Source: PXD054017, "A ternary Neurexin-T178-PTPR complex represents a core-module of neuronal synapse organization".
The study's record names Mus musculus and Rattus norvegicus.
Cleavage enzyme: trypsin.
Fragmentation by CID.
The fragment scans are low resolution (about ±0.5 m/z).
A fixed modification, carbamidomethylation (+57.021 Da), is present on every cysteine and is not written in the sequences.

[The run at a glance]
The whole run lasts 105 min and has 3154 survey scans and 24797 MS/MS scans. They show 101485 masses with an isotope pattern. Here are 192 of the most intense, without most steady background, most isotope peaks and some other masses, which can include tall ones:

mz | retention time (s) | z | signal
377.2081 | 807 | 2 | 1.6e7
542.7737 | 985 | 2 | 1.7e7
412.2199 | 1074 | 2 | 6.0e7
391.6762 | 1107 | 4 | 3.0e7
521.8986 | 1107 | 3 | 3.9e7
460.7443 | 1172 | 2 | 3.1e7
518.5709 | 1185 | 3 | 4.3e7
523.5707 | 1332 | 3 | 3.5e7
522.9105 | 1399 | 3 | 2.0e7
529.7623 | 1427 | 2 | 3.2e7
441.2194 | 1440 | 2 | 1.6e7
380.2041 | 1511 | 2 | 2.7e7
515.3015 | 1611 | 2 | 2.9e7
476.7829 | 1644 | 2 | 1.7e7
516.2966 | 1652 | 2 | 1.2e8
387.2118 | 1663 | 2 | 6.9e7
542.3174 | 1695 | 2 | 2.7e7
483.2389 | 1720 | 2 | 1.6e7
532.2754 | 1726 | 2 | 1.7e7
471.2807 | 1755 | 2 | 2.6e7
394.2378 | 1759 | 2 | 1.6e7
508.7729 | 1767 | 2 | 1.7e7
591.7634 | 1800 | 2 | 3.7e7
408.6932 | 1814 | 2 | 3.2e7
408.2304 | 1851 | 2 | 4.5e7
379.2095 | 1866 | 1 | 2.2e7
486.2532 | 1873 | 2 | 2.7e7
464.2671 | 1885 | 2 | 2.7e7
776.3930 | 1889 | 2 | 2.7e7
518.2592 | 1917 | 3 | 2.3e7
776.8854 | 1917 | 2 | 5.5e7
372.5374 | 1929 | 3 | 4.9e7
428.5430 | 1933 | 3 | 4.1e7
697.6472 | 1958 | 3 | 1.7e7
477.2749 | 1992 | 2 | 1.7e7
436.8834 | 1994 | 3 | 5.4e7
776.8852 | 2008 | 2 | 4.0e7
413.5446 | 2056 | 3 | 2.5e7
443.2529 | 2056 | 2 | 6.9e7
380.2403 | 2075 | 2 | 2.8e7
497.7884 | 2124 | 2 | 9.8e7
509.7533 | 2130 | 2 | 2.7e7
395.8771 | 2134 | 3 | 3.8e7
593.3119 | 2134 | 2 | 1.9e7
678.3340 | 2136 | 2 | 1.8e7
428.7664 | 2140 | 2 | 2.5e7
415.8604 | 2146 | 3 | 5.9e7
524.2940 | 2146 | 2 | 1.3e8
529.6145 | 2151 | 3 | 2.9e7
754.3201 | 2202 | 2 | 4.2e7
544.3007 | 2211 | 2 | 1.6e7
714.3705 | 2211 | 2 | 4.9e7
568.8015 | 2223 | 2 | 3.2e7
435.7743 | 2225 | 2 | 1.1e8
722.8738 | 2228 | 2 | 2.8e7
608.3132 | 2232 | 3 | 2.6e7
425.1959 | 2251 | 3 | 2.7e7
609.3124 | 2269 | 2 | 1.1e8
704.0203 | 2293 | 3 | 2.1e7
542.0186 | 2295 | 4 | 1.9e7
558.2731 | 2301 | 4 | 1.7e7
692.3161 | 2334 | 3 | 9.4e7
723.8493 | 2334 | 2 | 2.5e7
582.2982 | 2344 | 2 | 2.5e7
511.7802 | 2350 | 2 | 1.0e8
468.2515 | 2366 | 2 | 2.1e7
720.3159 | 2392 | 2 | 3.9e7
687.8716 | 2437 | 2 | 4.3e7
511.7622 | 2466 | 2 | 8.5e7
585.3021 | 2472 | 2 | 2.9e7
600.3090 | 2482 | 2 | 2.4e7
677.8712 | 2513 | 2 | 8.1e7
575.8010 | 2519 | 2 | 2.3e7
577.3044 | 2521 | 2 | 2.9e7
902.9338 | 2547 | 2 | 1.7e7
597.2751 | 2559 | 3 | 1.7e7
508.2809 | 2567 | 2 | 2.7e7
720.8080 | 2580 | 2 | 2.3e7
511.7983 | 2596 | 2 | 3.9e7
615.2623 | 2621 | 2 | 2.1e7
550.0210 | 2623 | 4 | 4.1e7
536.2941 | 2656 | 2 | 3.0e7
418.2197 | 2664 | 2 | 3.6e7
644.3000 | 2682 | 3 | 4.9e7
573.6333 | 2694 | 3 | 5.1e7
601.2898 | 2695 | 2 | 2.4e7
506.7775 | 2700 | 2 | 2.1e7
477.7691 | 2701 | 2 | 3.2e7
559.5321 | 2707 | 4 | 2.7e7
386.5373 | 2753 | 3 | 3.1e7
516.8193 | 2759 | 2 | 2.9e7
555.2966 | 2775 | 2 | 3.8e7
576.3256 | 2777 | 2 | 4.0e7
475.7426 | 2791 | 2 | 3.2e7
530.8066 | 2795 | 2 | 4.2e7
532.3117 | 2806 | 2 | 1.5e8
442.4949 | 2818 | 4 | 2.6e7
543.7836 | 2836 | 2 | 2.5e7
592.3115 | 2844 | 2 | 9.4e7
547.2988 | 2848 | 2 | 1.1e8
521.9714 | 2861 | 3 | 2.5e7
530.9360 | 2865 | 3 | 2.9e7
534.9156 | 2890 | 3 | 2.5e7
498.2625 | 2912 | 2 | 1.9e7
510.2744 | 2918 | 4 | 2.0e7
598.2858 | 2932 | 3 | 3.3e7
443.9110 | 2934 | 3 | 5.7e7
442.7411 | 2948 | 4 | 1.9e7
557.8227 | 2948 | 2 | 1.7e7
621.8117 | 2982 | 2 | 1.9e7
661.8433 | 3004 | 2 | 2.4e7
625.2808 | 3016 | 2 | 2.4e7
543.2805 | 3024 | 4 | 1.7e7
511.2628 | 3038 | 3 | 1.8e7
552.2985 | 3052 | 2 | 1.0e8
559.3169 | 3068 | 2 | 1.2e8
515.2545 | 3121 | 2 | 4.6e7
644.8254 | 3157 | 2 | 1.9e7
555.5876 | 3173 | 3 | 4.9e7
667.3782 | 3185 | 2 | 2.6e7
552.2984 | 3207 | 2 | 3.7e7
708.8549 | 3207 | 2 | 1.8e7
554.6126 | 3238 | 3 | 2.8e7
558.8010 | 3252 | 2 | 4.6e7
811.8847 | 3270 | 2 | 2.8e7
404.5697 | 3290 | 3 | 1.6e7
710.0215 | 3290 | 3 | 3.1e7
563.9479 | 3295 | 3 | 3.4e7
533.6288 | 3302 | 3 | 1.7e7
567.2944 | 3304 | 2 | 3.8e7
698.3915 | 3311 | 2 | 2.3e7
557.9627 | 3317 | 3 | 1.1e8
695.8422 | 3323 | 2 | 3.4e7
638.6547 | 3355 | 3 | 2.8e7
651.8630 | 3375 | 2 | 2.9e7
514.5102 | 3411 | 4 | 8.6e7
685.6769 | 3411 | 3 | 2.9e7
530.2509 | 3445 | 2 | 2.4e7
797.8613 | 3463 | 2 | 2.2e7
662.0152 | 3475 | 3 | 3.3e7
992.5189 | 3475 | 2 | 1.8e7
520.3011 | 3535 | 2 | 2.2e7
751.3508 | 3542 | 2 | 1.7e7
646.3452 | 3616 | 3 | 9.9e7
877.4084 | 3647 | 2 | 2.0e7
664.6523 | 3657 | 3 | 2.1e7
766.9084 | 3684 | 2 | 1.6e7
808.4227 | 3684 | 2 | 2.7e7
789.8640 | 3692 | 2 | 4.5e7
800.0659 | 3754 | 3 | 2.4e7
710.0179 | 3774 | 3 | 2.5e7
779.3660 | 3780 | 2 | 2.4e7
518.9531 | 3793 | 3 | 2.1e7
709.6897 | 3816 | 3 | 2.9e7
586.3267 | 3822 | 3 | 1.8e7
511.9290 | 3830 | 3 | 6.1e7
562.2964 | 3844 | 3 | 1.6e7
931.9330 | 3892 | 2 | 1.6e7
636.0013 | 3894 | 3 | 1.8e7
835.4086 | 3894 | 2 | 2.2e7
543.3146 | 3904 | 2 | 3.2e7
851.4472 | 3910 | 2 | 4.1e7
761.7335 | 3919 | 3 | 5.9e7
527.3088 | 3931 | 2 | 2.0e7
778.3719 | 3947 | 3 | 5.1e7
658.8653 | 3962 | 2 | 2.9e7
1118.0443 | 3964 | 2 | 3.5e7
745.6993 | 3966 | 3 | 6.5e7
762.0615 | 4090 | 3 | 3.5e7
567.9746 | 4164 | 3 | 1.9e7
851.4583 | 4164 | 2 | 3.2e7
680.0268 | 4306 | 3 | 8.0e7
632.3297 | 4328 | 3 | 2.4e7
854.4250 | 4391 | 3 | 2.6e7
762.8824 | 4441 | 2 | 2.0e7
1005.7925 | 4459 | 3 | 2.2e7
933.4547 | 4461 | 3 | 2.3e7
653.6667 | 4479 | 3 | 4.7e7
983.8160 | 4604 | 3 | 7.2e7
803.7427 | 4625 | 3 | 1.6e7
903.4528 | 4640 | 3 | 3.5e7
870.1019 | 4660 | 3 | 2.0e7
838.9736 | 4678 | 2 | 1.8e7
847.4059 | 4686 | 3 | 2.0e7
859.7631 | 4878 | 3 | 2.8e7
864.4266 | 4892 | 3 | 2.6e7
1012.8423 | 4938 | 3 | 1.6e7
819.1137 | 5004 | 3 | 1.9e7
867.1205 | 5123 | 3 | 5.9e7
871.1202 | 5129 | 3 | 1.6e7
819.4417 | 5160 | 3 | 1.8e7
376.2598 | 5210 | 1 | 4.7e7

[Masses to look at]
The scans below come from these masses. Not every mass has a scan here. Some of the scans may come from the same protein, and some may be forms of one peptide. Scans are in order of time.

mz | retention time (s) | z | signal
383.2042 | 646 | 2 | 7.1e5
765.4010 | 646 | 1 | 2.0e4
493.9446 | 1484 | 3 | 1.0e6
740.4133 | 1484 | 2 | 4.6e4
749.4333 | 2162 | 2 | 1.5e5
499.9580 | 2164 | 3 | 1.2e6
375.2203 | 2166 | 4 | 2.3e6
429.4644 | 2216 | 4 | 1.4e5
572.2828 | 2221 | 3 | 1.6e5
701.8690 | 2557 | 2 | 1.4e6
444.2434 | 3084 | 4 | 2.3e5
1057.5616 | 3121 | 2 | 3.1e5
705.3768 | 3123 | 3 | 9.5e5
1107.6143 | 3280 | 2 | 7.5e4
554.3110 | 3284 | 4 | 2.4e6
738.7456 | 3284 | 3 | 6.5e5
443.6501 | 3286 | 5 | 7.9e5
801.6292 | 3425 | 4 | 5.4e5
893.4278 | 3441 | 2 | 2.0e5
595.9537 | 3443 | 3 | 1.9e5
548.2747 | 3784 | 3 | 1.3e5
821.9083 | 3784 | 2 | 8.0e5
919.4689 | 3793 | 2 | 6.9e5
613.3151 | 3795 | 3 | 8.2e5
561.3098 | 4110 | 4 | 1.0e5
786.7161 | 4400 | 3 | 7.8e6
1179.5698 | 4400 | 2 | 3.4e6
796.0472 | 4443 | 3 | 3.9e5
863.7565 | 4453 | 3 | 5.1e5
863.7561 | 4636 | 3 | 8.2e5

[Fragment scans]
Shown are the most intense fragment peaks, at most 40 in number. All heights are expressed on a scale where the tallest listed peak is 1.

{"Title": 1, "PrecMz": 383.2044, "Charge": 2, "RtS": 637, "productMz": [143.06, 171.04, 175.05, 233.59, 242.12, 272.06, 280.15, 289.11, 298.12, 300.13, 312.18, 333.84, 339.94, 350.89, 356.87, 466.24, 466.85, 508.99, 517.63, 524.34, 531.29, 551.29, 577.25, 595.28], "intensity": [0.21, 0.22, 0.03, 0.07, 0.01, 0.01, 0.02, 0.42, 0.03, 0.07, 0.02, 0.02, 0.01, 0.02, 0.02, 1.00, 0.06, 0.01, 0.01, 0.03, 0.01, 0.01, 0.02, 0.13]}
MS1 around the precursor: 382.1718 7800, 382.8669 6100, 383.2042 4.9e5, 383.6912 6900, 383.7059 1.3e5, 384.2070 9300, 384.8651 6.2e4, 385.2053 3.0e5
Candidate: GLEPGHR (very strong, 98%)
From: Receptor-type tyrosine-protein phosphatase S (Ptprs, B0V2N1)
Matched peaks: {"175.05": "y1", "312.18": "y2", "466.24": "y4", "233.59": "y4++", "595.28": "y5", "298.12": "y5++", "171.04": "b2", "300.13": "b3", "577.25": "y5-H2O", "289.11": "y5-H2O++", "143.06": "a2"}

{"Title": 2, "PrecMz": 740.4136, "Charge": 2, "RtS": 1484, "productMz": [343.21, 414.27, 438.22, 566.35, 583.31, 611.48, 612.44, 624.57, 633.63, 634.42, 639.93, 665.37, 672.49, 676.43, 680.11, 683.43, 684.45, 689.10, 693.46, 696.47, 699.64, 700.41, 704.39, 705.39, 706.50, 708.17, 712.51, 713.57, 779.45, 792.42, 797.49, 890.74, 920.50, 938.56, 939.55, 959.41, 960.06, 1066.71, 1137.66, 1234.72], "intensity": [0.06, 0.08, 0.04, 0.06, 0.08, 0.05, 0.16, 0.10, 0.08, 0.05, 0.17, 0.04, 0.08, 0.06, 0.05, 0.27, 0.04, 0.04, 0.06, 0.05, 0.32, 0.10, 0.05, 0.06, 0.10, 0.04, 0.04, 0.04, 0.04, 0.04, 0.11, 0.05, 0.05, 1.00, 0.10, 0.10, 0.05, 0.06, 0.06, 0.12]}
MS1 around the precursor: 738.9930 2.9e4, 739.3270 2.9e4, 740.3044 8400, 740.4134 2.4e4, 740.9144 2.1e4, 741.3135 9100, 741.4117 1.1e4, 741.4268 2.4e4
Candidate: TLQAKPSAPPQDVK (strong, 90%)
From: Receptor-type tyrosine-protein phosphatase S (Ptprs, B0V2N1)
Matched peaks: {"683.43": "y6", "938.56": "y9", "1066.71": "y10", "1137.66": "y11", "633.63": "y12++", "414.27": "b4", "797.49": "b8", "1234.72": "b12", "665.37": "y6-H2O", "920.50": "y9-H2O", "624.57": "y12-H2O++", "779.45": "b8-H2O", "611.48": "a6", "684.45": "y6 isotope", "939.55": "y9 isotope"}

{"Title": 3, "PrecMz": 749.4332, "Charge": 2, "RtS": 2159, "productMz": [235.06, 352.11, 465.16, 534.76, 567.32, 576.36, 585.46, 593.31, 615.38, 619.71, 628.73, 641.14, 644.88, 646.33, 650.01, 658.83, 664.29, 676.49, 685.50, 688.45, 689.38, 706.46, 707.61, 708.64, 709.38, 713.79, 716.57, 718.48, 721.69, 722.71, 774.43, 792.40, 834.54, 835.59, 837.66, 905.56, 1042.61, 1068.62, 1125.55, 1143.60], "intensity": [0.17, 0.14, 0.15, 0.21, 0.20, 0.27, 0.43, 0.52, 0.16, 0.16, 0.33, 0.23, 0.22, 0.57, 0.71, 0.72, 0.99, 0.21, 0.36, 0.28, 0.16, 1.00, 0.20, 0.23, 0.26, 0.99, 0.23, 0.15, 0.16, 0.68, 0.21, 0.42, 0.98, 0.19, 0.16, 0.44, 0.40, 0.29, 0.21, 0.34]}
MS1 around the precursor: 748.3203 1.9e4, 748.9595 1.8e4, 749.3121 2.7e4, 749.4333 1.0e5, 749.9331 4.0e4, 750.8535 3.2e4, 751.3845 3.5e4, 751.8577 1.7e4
Candidate: KLITHLKPHTFY (very strong, 99%)
From: Receptor-type tyrosine-protein phosphatase S (Ptprs, B0V2N1)
Matched peaks: {"567.32": "y4", "664.29": "y5", "792.40": "y6", "905.56": "y7", "1042.61": "y8", "1143.60": "y9", "628.73": "y10++", "685.50": "y11++", "593.31": "b5", "706.46": "b6", "834.54": "b7", "1068.62": "b9", "585.46": "b10++", "646.33": "y5-H2O", "774.43": "y6-H2O", "1125.55": "y9-H2O", "676.49": "y11-H2O++", "576.36": "b5-NH3", "688.45": "b6-H2O", "689.38": "b6-H2O isotope", "707.61": "b6 isotope", "835.59": "b7 isotope"}

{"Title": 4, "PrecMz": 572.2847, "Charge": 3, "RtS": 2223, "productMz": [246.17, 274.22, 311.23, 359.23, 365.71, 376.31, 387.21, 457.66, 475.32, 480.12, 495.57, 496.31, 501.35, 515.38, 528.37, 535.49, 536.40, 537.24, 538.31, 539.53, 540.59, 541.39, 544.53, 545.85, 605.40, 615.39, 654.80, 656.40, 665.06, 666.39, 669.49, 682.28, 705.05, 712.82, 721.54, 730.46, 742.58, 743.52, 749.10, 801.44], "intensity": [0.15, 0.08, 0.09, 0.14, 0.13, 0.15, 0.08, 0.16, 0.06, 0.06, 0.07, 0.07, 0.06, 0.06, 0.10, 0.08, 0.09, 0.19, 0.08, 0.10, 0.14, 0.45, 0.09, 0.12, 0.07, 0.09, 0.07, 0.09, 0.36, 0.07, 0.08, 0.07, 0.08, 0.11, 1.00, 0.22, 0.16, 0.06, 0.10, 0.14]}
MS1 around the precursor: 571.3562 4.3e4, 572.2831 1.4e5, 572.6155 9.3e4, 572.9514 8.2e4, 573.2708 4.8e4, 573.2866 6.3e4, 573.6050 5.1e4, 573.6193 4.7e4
Candidate: CLLNNADLAPHHPKD (very strong, 99%)
From: Receptor-type tyrosine-protein phosphatase S (Ptprs, B0V2N1)
Matched peaks: {"359.23": "y3", "496.31": "y4", "730.46": "y6", "365.71": "y6++", "515.38": "y9++", "665.06": "y12++", "721.54": "y13++", "274.22": "b2", "387.21": "b3", "501.35": "b4", "615.39": "b5", "246.17": "a2", "457.66": "b8++ or y8++", "801.44": "y7 or b7"}

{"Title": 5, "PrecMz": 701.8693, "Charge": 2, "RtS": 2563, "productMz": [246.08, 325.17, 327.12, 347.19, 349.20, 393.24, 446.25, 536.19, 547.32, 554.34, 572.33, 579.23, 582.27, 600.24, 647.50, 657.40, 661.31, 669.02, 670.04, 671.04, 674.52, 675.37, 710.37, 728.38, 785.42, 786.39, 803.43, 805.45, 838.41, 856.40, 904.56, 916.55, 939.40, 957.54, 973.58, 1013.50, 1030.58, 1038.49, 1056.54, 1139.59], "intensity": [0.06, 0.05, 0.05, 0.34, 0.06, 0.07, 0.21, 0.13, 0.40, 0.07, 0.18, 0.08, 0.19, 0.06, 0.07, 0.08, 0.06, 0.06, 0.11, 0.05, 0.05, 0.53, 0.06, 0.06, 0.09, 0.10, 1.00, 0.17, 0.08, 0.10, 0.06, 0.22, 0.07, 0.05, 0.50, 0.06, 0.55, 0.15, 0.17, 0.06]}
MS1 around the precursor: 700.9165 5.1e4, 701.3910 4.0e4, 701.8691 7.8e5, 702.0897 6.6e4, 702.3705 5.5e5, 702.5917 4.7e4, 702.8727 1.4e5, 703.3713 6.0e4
Candidate: GS(+27.99)SLGGLQQTVTAR (weak, 45%) or GSS(+27.99)LGGLQQTVTAR (very weak, 35%) or (+27.99)-GSSLGGLQQTVTAR (very weak, 10%)
Localization is not certain.
From: Receptor-type tyrosine-protein phosphatase S (Ptprs, B0V2N1)
Matched peaks under the best match: {"246.08": "y2", "347.19": "y3", "446.25": "y4", "547.32": "y5", "675.37": "y6", "803.43": "y7", "916.55": "y8", "973.58": "y9", "1030.58": "y10", "600.24": "b7", "728.38": "b8", "856.40": "b9", "957.54": "b10", "1056.54": "b11", "657.40": "y6-H2O", "785.42": "y7-H2O", "786.39": "y7-NH3", "393.24": "y7-H2O++", "1013.50": "y10-NH3", "582.27": "b7-H2O", "710.37": "b8-H2O", "838.41": "b9-H2O", "939.40": "b10-H2O", "1038.49": "b11-H2O", "1139.59": "b12-H2O", "572.33": "y11++ or a7"}

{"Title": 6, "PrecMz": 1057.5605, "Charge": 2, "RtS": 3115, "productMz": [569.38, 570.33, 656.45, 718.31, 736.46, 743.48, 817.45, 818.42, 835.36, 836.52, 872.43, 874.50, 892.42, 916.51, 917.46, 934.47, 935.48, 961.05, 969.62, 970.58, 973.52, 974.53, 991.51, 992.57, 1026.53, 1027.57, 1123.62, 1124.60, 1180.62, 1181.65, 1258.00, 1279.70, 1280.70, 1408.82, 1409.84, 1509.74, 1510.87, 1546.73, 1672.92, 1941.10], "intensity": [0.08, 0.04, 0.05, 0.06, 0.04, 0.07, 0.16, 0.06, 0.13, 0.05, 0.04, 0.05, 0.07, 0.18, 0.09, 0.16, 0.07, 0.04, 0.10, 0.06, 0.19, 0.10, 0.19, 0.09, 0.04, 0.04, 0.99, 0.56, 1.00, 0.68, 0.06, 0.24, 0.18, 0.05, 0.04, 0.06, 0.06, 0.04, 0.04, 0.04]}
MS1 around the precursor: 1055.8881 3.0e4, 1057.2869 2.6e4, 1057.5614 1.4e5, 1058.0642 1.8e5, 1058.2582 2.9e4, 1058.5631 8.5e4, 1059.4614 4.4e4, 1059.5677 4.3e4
Candidate: VTAVAYTEVGPGPESSPVVVR (very strong, 99%)
From: Receptor-type tyrosine-protein phosphatase S (Ptprs, B0V2N1)
Matched peaks: {"569.38": "y5", "656.45": "y6", "743.48": "y7", "969.62": "y9", "1026.53": "y10", "1123.62": "y11", "1180.62": "y12", "1279.70": "y13", "1408.82": "y14", "1509.74": "y15", "1672.92": "y16", "835.36": "b8", "934.47": "b9", "991.51": "b10", "817.45": "b8-H2O", "916.51": "b9-H2O", "973.52": "b10-H2O", "570.33": "y5 isotope", "836.52": "b8 isotope", "917.46": "b9-H2O isotope", "935.48": "b9 isotope", "970.58": "y9 isotope", "974.53": "b10-H2O isotope", "992.57": "b10 isotope", "1124.60": "y11 isotope", "1181.65": "y12 isotope", "1280.70": "y13 isotope", "1409.84": "y14 isotope", "1510.87": "y15 isotope"}

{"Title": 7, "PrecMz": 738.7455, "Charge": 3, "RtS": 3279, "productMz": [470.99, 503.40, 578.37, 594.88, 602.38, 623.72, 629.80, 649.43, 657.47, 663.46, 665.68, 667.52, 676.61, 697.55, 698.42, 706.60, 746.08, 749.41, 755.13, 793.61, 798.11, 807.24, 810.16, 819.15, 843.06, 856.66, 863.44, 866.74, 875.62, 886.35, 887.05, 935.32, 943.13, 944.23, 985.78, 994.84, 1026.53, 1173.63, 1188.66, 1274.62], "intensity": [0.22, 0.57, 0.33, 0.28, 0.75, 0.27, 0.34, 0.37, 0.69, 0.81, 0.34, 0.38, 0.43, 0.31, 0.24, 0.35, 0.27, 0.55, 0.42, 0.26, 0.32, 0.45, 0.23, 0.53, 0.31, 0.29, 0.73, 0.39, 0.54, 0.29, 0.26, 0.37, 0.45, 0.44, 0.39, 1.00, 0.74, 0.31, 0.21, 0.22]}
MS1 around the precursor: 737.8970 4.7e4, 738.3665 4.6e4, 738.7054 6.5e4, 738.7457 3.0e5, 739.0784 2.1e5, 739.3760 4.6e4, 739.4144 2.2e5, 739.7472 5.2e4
Candidate: LITHLKPHTFYNFVLTNR (very strong, 99%)
From: Receptor-type tyrosine-protein phosphatase S (Ptprs, B0V2N1)
Matched peaks: {"503.40": "y4", "602.38": "y5", "749.41": "y6", "863.44": "y7", "1026.53": "y8", "1173.63": "y9", "1274.62": "y10", "706.60": "y11++", "755.13": "y12++", "819.15": "y13++", "875.62": "y14++", "629.80": "y15+++", "994.84": "y16++", "663.46": "y16+++", "578.37": "b5", "470.99": "b8++", "1188.66": "b10", "594.88": "b10++", "676.61": "b11++", "807.24": "b13++", "856.66": "b14++", "746.08": "y12-H2O++", "810.16": "y13-H2O++"}

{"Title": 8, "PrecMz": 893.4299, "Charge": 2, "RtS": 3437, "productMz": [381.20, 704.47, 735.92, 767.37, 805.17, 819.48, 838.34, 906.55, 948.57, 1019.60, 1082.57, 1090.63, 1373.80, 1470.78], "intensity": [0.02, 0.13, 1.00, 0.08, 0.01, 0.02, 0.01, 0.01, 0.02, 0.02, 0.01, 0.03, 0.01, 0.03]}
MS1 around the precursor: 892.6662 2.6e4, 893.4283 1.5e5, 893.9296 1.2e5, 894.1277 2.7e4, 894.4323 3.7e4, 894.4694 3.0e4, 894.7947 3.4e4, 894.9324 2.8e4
Candidate: WEPPADAAEDPVLGYR (strong, 90%)
From: Receptor-type tyrosine-protein phosphatase S (Ptprs, B0V2N1)
Matched peaks: {"704.47": "y6", "819.48": "y7", "948.57": "y8", "1019.60": "y9", "1090.63": "y10", "1470.78": "y14", "735.92": "y14++", "767.37": "b7", "838.34": "b8", "1082.57": "b10"}

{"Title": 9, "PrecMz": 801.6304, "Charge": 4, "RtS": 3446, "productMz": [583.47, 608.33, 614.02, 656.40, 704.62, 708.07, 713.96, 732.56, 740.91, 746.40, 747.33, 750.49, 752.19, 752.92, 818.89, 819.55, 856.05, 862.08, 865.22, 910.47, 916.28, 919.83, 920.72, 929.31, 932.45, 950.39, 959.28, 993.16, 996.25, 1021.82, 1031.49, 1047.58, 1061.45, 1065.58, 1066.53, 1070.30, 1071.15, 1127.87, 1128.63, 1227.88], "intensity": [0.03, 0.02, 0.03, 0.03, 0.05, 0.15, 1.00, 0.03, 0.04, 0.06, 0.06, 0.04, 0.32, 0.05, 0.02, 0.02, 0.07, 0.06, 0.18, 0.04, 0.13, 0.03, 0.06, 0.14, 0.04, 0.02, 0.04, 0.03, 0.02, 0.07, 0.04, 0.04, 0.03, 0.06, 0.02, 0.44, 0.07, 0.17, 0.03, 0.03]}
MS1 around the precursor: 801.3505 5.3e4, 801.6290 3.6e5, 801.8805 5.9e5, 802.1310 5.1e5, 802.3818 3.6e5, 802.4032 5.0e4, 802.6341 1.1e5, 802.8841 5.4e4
Candidate: LSQEYESIDPGQQFTWEHS(+27.99)NLEANKPK (very weak, 25%) or LSQEYESIDPGQQFTWEHSNLEANK(+27.99)PK (very weak, 5%) or something else (moderate, 70%)
Localization is not certain.
From: Receptor-type tyrosine-protein phosphatase S (Ptprs, B0V2N1), if the peptide is right
Matched peaks under the best match: {"865.22": "y14++", "929.31": "y15++", "993.16": "y16++", "1070.30": "y18++", "713.96": "y18+++", "1127.87": "y19++", "752.19": "y19+++", "916.28": "y23+++", "750.49": "b6", "950.39": "b8", "1065.58": "b9", "932.45": "b8-H2O", "708.07": "y18-H2O+++ or y18-NH3+++", "1066.53": "b9 isotope"}

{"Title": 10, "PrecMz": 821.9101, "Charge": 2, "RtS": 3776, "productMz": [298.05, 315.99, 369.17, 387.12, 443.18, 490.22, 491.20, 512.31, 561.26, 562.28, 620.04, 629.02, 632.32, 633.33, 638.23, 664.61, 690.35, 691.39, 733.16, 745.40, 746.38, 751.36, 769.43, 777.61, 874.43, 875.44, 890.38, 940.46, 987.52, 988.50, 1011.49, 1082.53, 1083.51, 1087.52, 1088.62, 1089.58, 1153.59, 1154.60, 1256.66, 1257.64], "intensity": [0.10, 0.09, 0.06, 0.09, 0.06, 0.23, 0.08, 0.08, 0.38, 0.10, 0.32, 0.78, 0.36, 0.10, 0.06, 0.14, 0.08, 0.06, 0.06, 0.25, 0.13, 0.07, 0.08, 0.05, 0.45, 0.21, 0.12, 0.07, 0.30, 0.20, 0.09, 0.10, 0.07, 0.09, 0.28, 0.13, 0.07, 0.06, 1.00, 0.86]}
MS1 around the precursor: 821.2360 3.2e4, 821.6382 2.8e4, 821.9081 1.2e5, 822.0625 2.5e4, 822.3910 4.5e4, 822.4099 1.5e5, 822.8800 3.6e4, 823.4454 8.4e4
Candidate: EDAAPATLELAAWER (very strong, 99%)
From: Receptor-type tyrosine-protein phosphatase S (Ptprs, B0V2N1)
Matched peaks: {"490.22": "y3", "561.26": "y4", "632.32": "y5", "745.40": "y6", "874.43": "y7", "987.52": "y8", "1088.62": "y9", "1256.66": "y11", "629.02": "y11++", "664.61": "y12++", "315.99": "b3", "387.12": "b4", "769.43": "b8", "1011.49": "b10", "1082.53": "b11", "1153.59": "b12", "620.04": "y11-H2O++", "298.05": "b3-H2O", "369.17": "b4-H2O", "638.23": "b7-H2O", "751.36": "b8-H2O", "491.20": "y3 isotope", "562.28": "y4 isotope", "633.33": "y5 isotope", "746.38": "y6 isotope", "875.44": "y7 isotope", "988.50": "y8 isotope", "1083.51": "b11 isotope", "1089.58": "y9 isotope", "1154.60": "b12 isotope", "1257.64": "y11 isotope"}

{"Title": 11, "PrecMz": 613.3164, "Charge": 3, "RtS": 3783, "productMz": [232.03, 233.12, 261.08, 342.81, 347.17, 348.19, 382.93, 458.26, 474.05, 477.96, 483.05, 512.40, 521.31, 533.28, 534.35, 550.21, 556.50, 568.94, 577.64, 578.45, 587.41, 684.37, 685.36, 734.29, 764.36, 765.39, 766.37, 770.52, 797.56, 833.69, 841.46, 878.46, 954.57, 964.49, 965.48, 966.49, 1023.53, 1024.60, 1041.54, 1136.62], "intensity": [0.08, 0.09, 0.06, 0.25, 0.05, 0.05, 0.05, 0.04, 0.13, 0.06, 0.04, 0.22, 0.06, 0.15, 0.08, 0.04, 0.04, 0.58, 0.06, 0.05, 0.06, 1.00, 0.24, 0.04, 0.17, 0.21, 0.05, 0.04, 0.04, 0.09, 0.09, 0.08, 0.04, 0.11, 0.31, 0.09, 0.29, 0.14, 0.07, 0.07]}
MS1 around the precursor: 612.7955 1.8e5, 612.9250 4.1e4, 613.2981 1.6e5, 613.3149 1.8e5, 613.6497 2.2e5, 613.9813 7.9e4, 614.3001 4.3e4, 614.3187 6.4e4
Candidate: AGLGEEAAAALSIPEDAPR (strong, 90%)
From: Receptor-type tyrosine-protein phosphatase S (Ptprs, B0V2N1)
Matched peaks: {"458.26": "y4", "587.41": "y5", "684.37": "y6", "342.81": "y6++", "797.56": "y7", "841.46": "b10", "954.57": "b11", "477.96": "b11++", "1041.54": "b12", "521.31": "b12++", "1023.53": "b12-H2O", "512.40": "b12-H2O++", "1136.62": "b13-H2O", "568.94": "b13-H2O++", "685.36": "y6 isotope", "1024.60": "b12-H2O isotope"}

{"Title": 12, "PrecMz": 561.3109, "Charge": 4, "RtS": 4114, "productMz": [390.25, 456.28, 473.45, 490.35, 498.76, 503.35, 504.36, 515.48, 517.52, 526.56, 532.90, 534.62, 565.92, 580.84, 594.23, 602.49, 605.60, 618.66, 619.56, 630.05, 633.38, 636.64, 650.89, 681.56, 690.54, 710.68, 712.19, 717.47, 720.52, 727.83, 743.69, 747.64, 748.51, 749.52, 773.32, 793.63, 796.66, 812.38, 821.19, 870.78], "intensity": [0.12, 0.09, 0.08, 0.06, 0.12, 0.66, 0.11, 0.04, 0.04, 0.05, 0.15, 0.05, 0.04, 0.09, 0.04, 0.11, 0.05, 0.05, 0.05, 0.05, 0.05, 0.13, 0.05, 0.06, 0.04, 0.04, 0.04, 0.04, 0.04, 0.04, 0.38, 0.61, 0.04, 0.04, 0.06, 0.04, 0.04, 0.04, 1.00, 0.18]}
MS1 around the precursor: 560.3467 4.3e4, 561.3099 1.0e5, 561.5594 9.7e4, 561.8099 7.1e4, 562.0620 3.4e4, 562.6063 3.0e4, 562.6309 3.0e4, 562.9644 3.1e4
Candidate: (+27.99)-LITHLKPHTFYNFVLTNR (very weak, 15%) or LITHLKPHT(+27.99)FYNFVLTNR (very weak, 10%) or LITHLK(+27.99)PHTFYNFVLTNR (very weak, 10%) or LIT(+27.99)HLKPHTFYNFVLTNR (very weak, 5%) or something else (weak, 60%)
Localization is not certain.
From: Receptor-type tyrosine-protein phosphatase S (Ptprs, B0V2N1), if the peptide is right
Matched peaks under the best match: {"390.25": "y3", "503.35": "y4", "602.49": "y5", "747.64": "b12++", "498.76": "b12+++", "821.19": "b13++", "870.78": "b14++", "580.84": "b14+++", "717.47": "b6-NH3", "504.36": "y4 isotope"}

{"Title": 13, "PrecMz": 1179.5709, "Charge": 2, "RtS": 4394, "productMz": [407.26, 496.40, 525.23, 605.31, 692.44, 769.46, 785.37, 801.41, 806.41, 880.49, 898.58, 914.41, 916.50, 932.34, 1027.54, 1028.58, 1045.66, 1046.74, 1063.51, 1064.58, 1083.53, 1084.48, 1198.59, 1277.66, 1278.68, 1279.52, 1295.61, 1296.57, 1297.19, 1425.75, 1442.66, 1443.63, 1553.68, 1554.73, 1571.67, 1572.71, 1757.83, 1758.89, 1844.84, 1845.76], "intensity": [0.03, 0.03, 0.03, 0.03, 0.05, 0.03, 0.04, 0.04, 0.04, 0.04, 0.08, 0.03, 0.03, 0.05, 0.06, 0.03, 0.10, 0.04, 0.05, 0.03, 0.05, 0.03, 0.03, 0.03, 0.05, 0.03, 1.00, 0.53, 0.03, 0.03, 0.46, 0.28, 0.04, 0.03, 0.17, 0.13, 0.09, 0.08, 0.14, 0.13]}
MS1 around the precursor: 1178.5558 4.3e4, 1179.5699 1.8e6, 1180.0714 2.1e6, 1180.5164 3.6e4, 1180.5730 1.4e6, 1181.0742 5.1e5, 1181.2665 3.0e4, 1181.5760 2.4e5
Candidate: TSVLLSWEFPDNYNSPTPYK (very strong, 99%)
From: Receptor-type tyrosine-protein phosphatase S (Ptprs, B0V2N1)
Matched peaks: {"407.26": "y3", "605.31": "y5", "692.44": "y6", "806.41": "y7", "1083.53": "y9", "1198.59": "y10", "1295.61": "y11", "1442.66": "y12", "1571.67": "y13", "1757.83": "y14", "1844.84": "y15", "916.50": "b8", "1063.51": "b9", "1277.66": "y11-H2O", "1278.68": "y11-NH3", "1425.75": "y12-NH3", "1553.68": "y13-H2O", "496.40": "b5-H2O", "769.46": "b7-H2O", "898.58": "b8-H2O", "1045.66": "b9-H2O", "1046.74": "b9-H2O isotope", "1064.58": "b9 isotope", "1084.48": "y9 isotope", "1279.52": "y11-NH3 isotope", "1296.57": "y11 isotope", "1443.63": "y12 isotope", "1572.71": "y13 isotope", "1758.89": "y14 isotope", "1845.76": "y15 isotope"}

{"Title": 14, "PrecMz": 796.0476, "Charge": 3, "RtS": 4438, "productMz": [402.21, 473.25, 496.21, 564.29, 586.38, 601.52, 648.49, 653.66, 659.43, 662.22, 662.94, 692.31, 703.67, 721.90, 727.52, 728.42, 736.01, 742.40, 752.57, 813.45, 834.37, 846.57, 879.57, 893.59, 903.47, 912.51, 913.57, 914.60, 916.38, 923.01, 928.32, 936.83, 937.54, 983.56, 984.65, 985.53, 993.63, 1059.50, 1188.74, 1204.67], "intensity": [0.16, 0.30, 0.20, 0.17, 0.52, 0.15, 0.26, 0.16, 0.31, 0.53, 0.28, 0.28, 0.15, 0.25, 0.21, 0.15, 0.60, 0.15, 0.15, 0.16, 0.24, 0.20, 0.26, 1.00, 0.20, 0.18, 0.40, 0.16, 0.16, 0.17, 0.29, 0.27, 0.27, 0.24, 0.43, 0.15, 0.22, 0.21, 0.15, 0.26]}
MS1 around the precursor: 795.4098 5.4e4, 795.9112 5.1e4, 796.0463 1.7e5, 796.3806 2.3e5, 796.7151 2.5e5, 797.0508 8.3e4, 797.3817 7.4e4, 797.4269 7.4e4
Candidate: TSVLLSWEFPDNYNS(+27.99)PTPYK (very weak, 20%) or TSVLLSWEFPDNYNSPT(+27.99)PYK (very weak, 10%) or something else (moderate, 70%)
Localization is not certain.
From: Receptor-type tyrosine-protein phosphatase S (Ptprs, B0V2N1), if the peptide is right
Matched peaks under the best match: {"834.37": "y7", "662.22": "y11++", "736.01": "y12++", "893.59": "y14++", "936.83": "y15++", "993.63": "y16++", "601.52": "b6", "916.38": "b8", "984.65": "y16-H2O++"}

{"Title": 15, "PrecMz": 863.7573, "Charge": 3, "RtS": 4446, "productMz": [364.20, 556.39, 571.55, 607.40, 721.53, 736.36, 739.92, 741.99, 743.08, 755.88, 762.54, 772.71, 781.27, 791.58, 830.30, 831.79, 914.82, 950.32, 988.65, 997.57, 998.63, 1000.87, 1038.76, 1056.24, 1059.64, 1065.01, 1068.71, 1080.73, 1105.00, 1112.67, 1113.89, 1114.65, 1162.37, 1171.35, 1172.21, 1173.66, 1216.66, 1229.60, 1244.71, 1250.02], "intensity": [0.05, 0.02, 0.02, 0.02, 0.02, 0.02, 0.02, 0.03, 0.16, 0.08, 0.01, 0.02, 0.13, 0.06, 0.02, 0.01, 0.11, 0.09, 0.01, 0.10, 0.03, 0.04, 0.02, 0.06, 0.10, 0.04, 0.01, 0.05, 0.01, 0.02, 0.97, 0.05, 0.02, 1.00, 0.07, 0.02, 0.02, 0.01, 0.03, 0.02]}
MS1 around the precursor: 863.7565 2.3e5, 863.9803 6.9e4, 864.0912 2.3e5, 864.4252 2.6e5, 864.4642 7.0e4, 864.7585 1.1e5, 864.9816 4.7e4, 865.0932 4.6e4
Candidate: TFDPT(+27.99)TAFVVEDLKPNTEYAFR (weak, 60%) or TFDPTT(+27.99)AFVVEDLKPNTEYAFR (very weak, 30%)
Localization is not certain.
From: Receptor-type tyrosine-protein phosphatase S (Ptprs, B0V2N1)
Matched peaks under the best match: {"556.39": "y4", "997.57": "y8", "741.99": "y12++", "791.58": "y13++", "914.82": "y15++", "950.32": "y16++", "1000.87": "y17++", "1065.01": "y18++", "1113.89": "y19++", "743.08": "y19+++", "1171.35": "y20++", "781.27": "y20+++", "1244.71": "y21++", "364.20": "b3", "1056.24": "y18-H2O++", "1162.37": "y20-H2O++", "998.63": "y8 isotope"}

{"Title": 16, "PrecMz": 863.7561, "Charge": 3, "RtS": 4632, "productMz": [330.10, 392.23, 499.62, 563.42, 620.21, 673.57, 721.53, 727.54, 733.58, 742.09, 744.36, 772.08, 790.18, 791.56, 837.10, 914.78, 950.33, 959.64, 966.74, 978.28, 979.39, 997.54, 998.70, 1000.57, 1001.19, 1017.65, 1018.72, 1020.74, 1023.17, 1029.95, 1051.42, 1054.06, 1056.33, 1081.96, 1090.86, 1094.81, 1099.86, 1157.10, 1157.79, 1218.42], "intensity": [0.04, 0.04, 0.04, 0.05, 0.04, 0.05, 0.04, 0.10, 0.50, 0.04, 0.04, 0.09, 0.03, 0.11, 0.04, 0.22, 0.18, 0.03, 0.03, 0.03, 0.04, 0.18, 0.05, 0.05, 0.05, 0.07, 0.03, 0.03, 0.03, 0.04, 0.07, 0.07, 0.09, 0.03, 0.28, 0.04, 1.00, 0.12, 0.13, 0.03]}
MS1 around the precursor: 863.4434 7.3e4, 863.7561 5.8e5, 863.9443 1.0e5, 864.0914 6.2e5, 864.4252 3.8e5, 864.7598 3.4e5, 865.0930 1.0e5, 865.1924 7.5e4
Candidate: (+27.99)-TFDPTTAFVVEDLKPNTEYAFR (weak, 60%) or T(+27.99)FDPTTAFVVEDLKPNTEYAFR (very weak, 25%) or something else (very weak, 15%)
Localization is not certain.
From: Receptor-type tyrosine-protein phosphatase S (Ptprs, B0V2N1)
Matched peaks under the best match: {"997.54": "y8", "563.42": "y9++", "742.09": "y12++", "791.56": "y13++", "914.78": "y15++", "950.33": "y16++", "1000.57": "y17++", "1099.86": "y19++", "1157.10": "y20++", "772.08": "y20+++", "392.23": "b3", "1017.65": "b18++", "979.39": "y8-H2O", "727.54": "y19-H2O+++", "744.36": "b7-H2O", "998.70": "y8 isotope"}

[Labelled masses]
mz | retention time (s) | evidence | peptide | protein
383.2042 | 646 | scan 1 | GLEPGHR | Ptprs
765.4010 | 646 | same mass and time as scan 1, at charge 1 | GLEPGHR | Ptprs
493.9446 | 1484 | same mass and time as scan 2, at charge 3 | TLQAKPSAPPQDVK | Ptprs
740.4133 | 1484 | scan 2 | TLQAKPSAPPQDVK | Ptprs
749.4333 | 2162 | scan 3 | KLITHLKPHTFY | Ptprs
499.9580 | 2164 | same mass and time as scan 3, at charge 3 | KLITHLKPHTFY | Ptprs
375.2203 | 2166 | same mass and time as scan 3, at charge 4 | KLITHLKPHTFY | Ptprs
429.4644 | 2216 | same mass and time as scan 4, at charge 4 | CLLNNADLAPHHPKD | Ptprs
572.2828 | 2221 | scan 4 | CLLNNADLAPHHPKD | Ptprs
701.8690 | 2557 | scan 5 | GS(+27.99)SLGGLQQTVTAR (site uncertain) | Ptprs
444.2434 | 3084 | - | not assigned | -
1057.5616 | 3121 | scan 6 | VTAVAYTEVGPGPESSPVVVR | Ptprs
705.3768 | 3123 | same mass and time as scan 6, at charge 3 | VTAVAYTEVGPGPESSPVVVR | Ptprs
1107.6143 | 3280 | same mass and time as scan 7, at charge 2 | LITHLKPHTFYNFVLTNR | Ptprs
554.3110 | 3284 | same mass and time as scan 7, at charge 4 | LITHLKPHTFYNFVLTNR | Ptprs
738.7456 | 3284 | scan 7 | LITHLKPHTFYNFVLTNR | Ptprs
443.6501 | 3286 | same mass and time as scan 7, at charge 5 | LITHLKPHTFYNFVLTNR | Ptprs
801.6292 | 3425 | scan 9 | LSQEYESIDPGQQFTWEHS(+27.99)NLEANKPK (only a guess) | Ptprs, if the peptide is right
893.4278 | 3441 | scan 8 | WEPPADAAEDPVLGYR | Ptprs
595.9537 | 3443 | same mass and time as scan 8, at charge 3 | WEPPADAAEDPVLGYR | Ptprs
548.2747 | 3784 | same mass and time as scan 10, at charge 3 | EDAAPATLELAAWER | Ptprs
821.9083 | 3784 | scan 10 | EDAAPATLELAAWER | Ptprs
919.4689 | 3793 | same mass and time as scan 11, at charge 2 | AGLGEEAAAALSIPEDAPR | Ptprs
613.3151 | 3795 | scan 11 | AGLGEEAAAALSIPEDAPR | Ptprs
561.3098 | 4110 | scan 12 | (+27.99)-LITHLKPHTFYNFVLTNR (only a guess) | Ptprs, if the peptide is right
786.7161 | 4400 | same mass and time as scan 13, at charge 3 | TSVLLSWEFPDNYNSPTPYK | Ptprs
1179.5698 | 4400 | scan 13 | TSVLLSWEFPDNYNSPTPYK | Ptprs
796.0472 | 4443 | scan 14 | TSVLLSWEFPDNYNS(+27.99)PTPYK (only a guess) | Ptprs, if the peptide is right
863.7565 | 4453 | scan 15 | TFDPT(+27.99)TAFVVEDLKPNTEYAFR (site uncertain) | Ptprs
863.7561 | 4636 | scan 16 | (+27.99)-TFDPTTAFVVEDLKPNTEYAFR (site uncertain) | Ptprs

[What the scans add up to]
- Scans 1, 2, 3, 4, 5, 6, 7, 8, 10, 11, 13, 15 and 16: 12 peptides of Receptor-type tyrosine-protein phosphatase S (Ptprs, B0V2N1). These scans cover residues 559-580, 600-613, 681-701, 830-845, 851-865, 887-905, 1023-1042, 1059-1091, 1210-1216 and 1298-1312 of its 1907 residues. Scans 9, 12 and 14 may belong here too.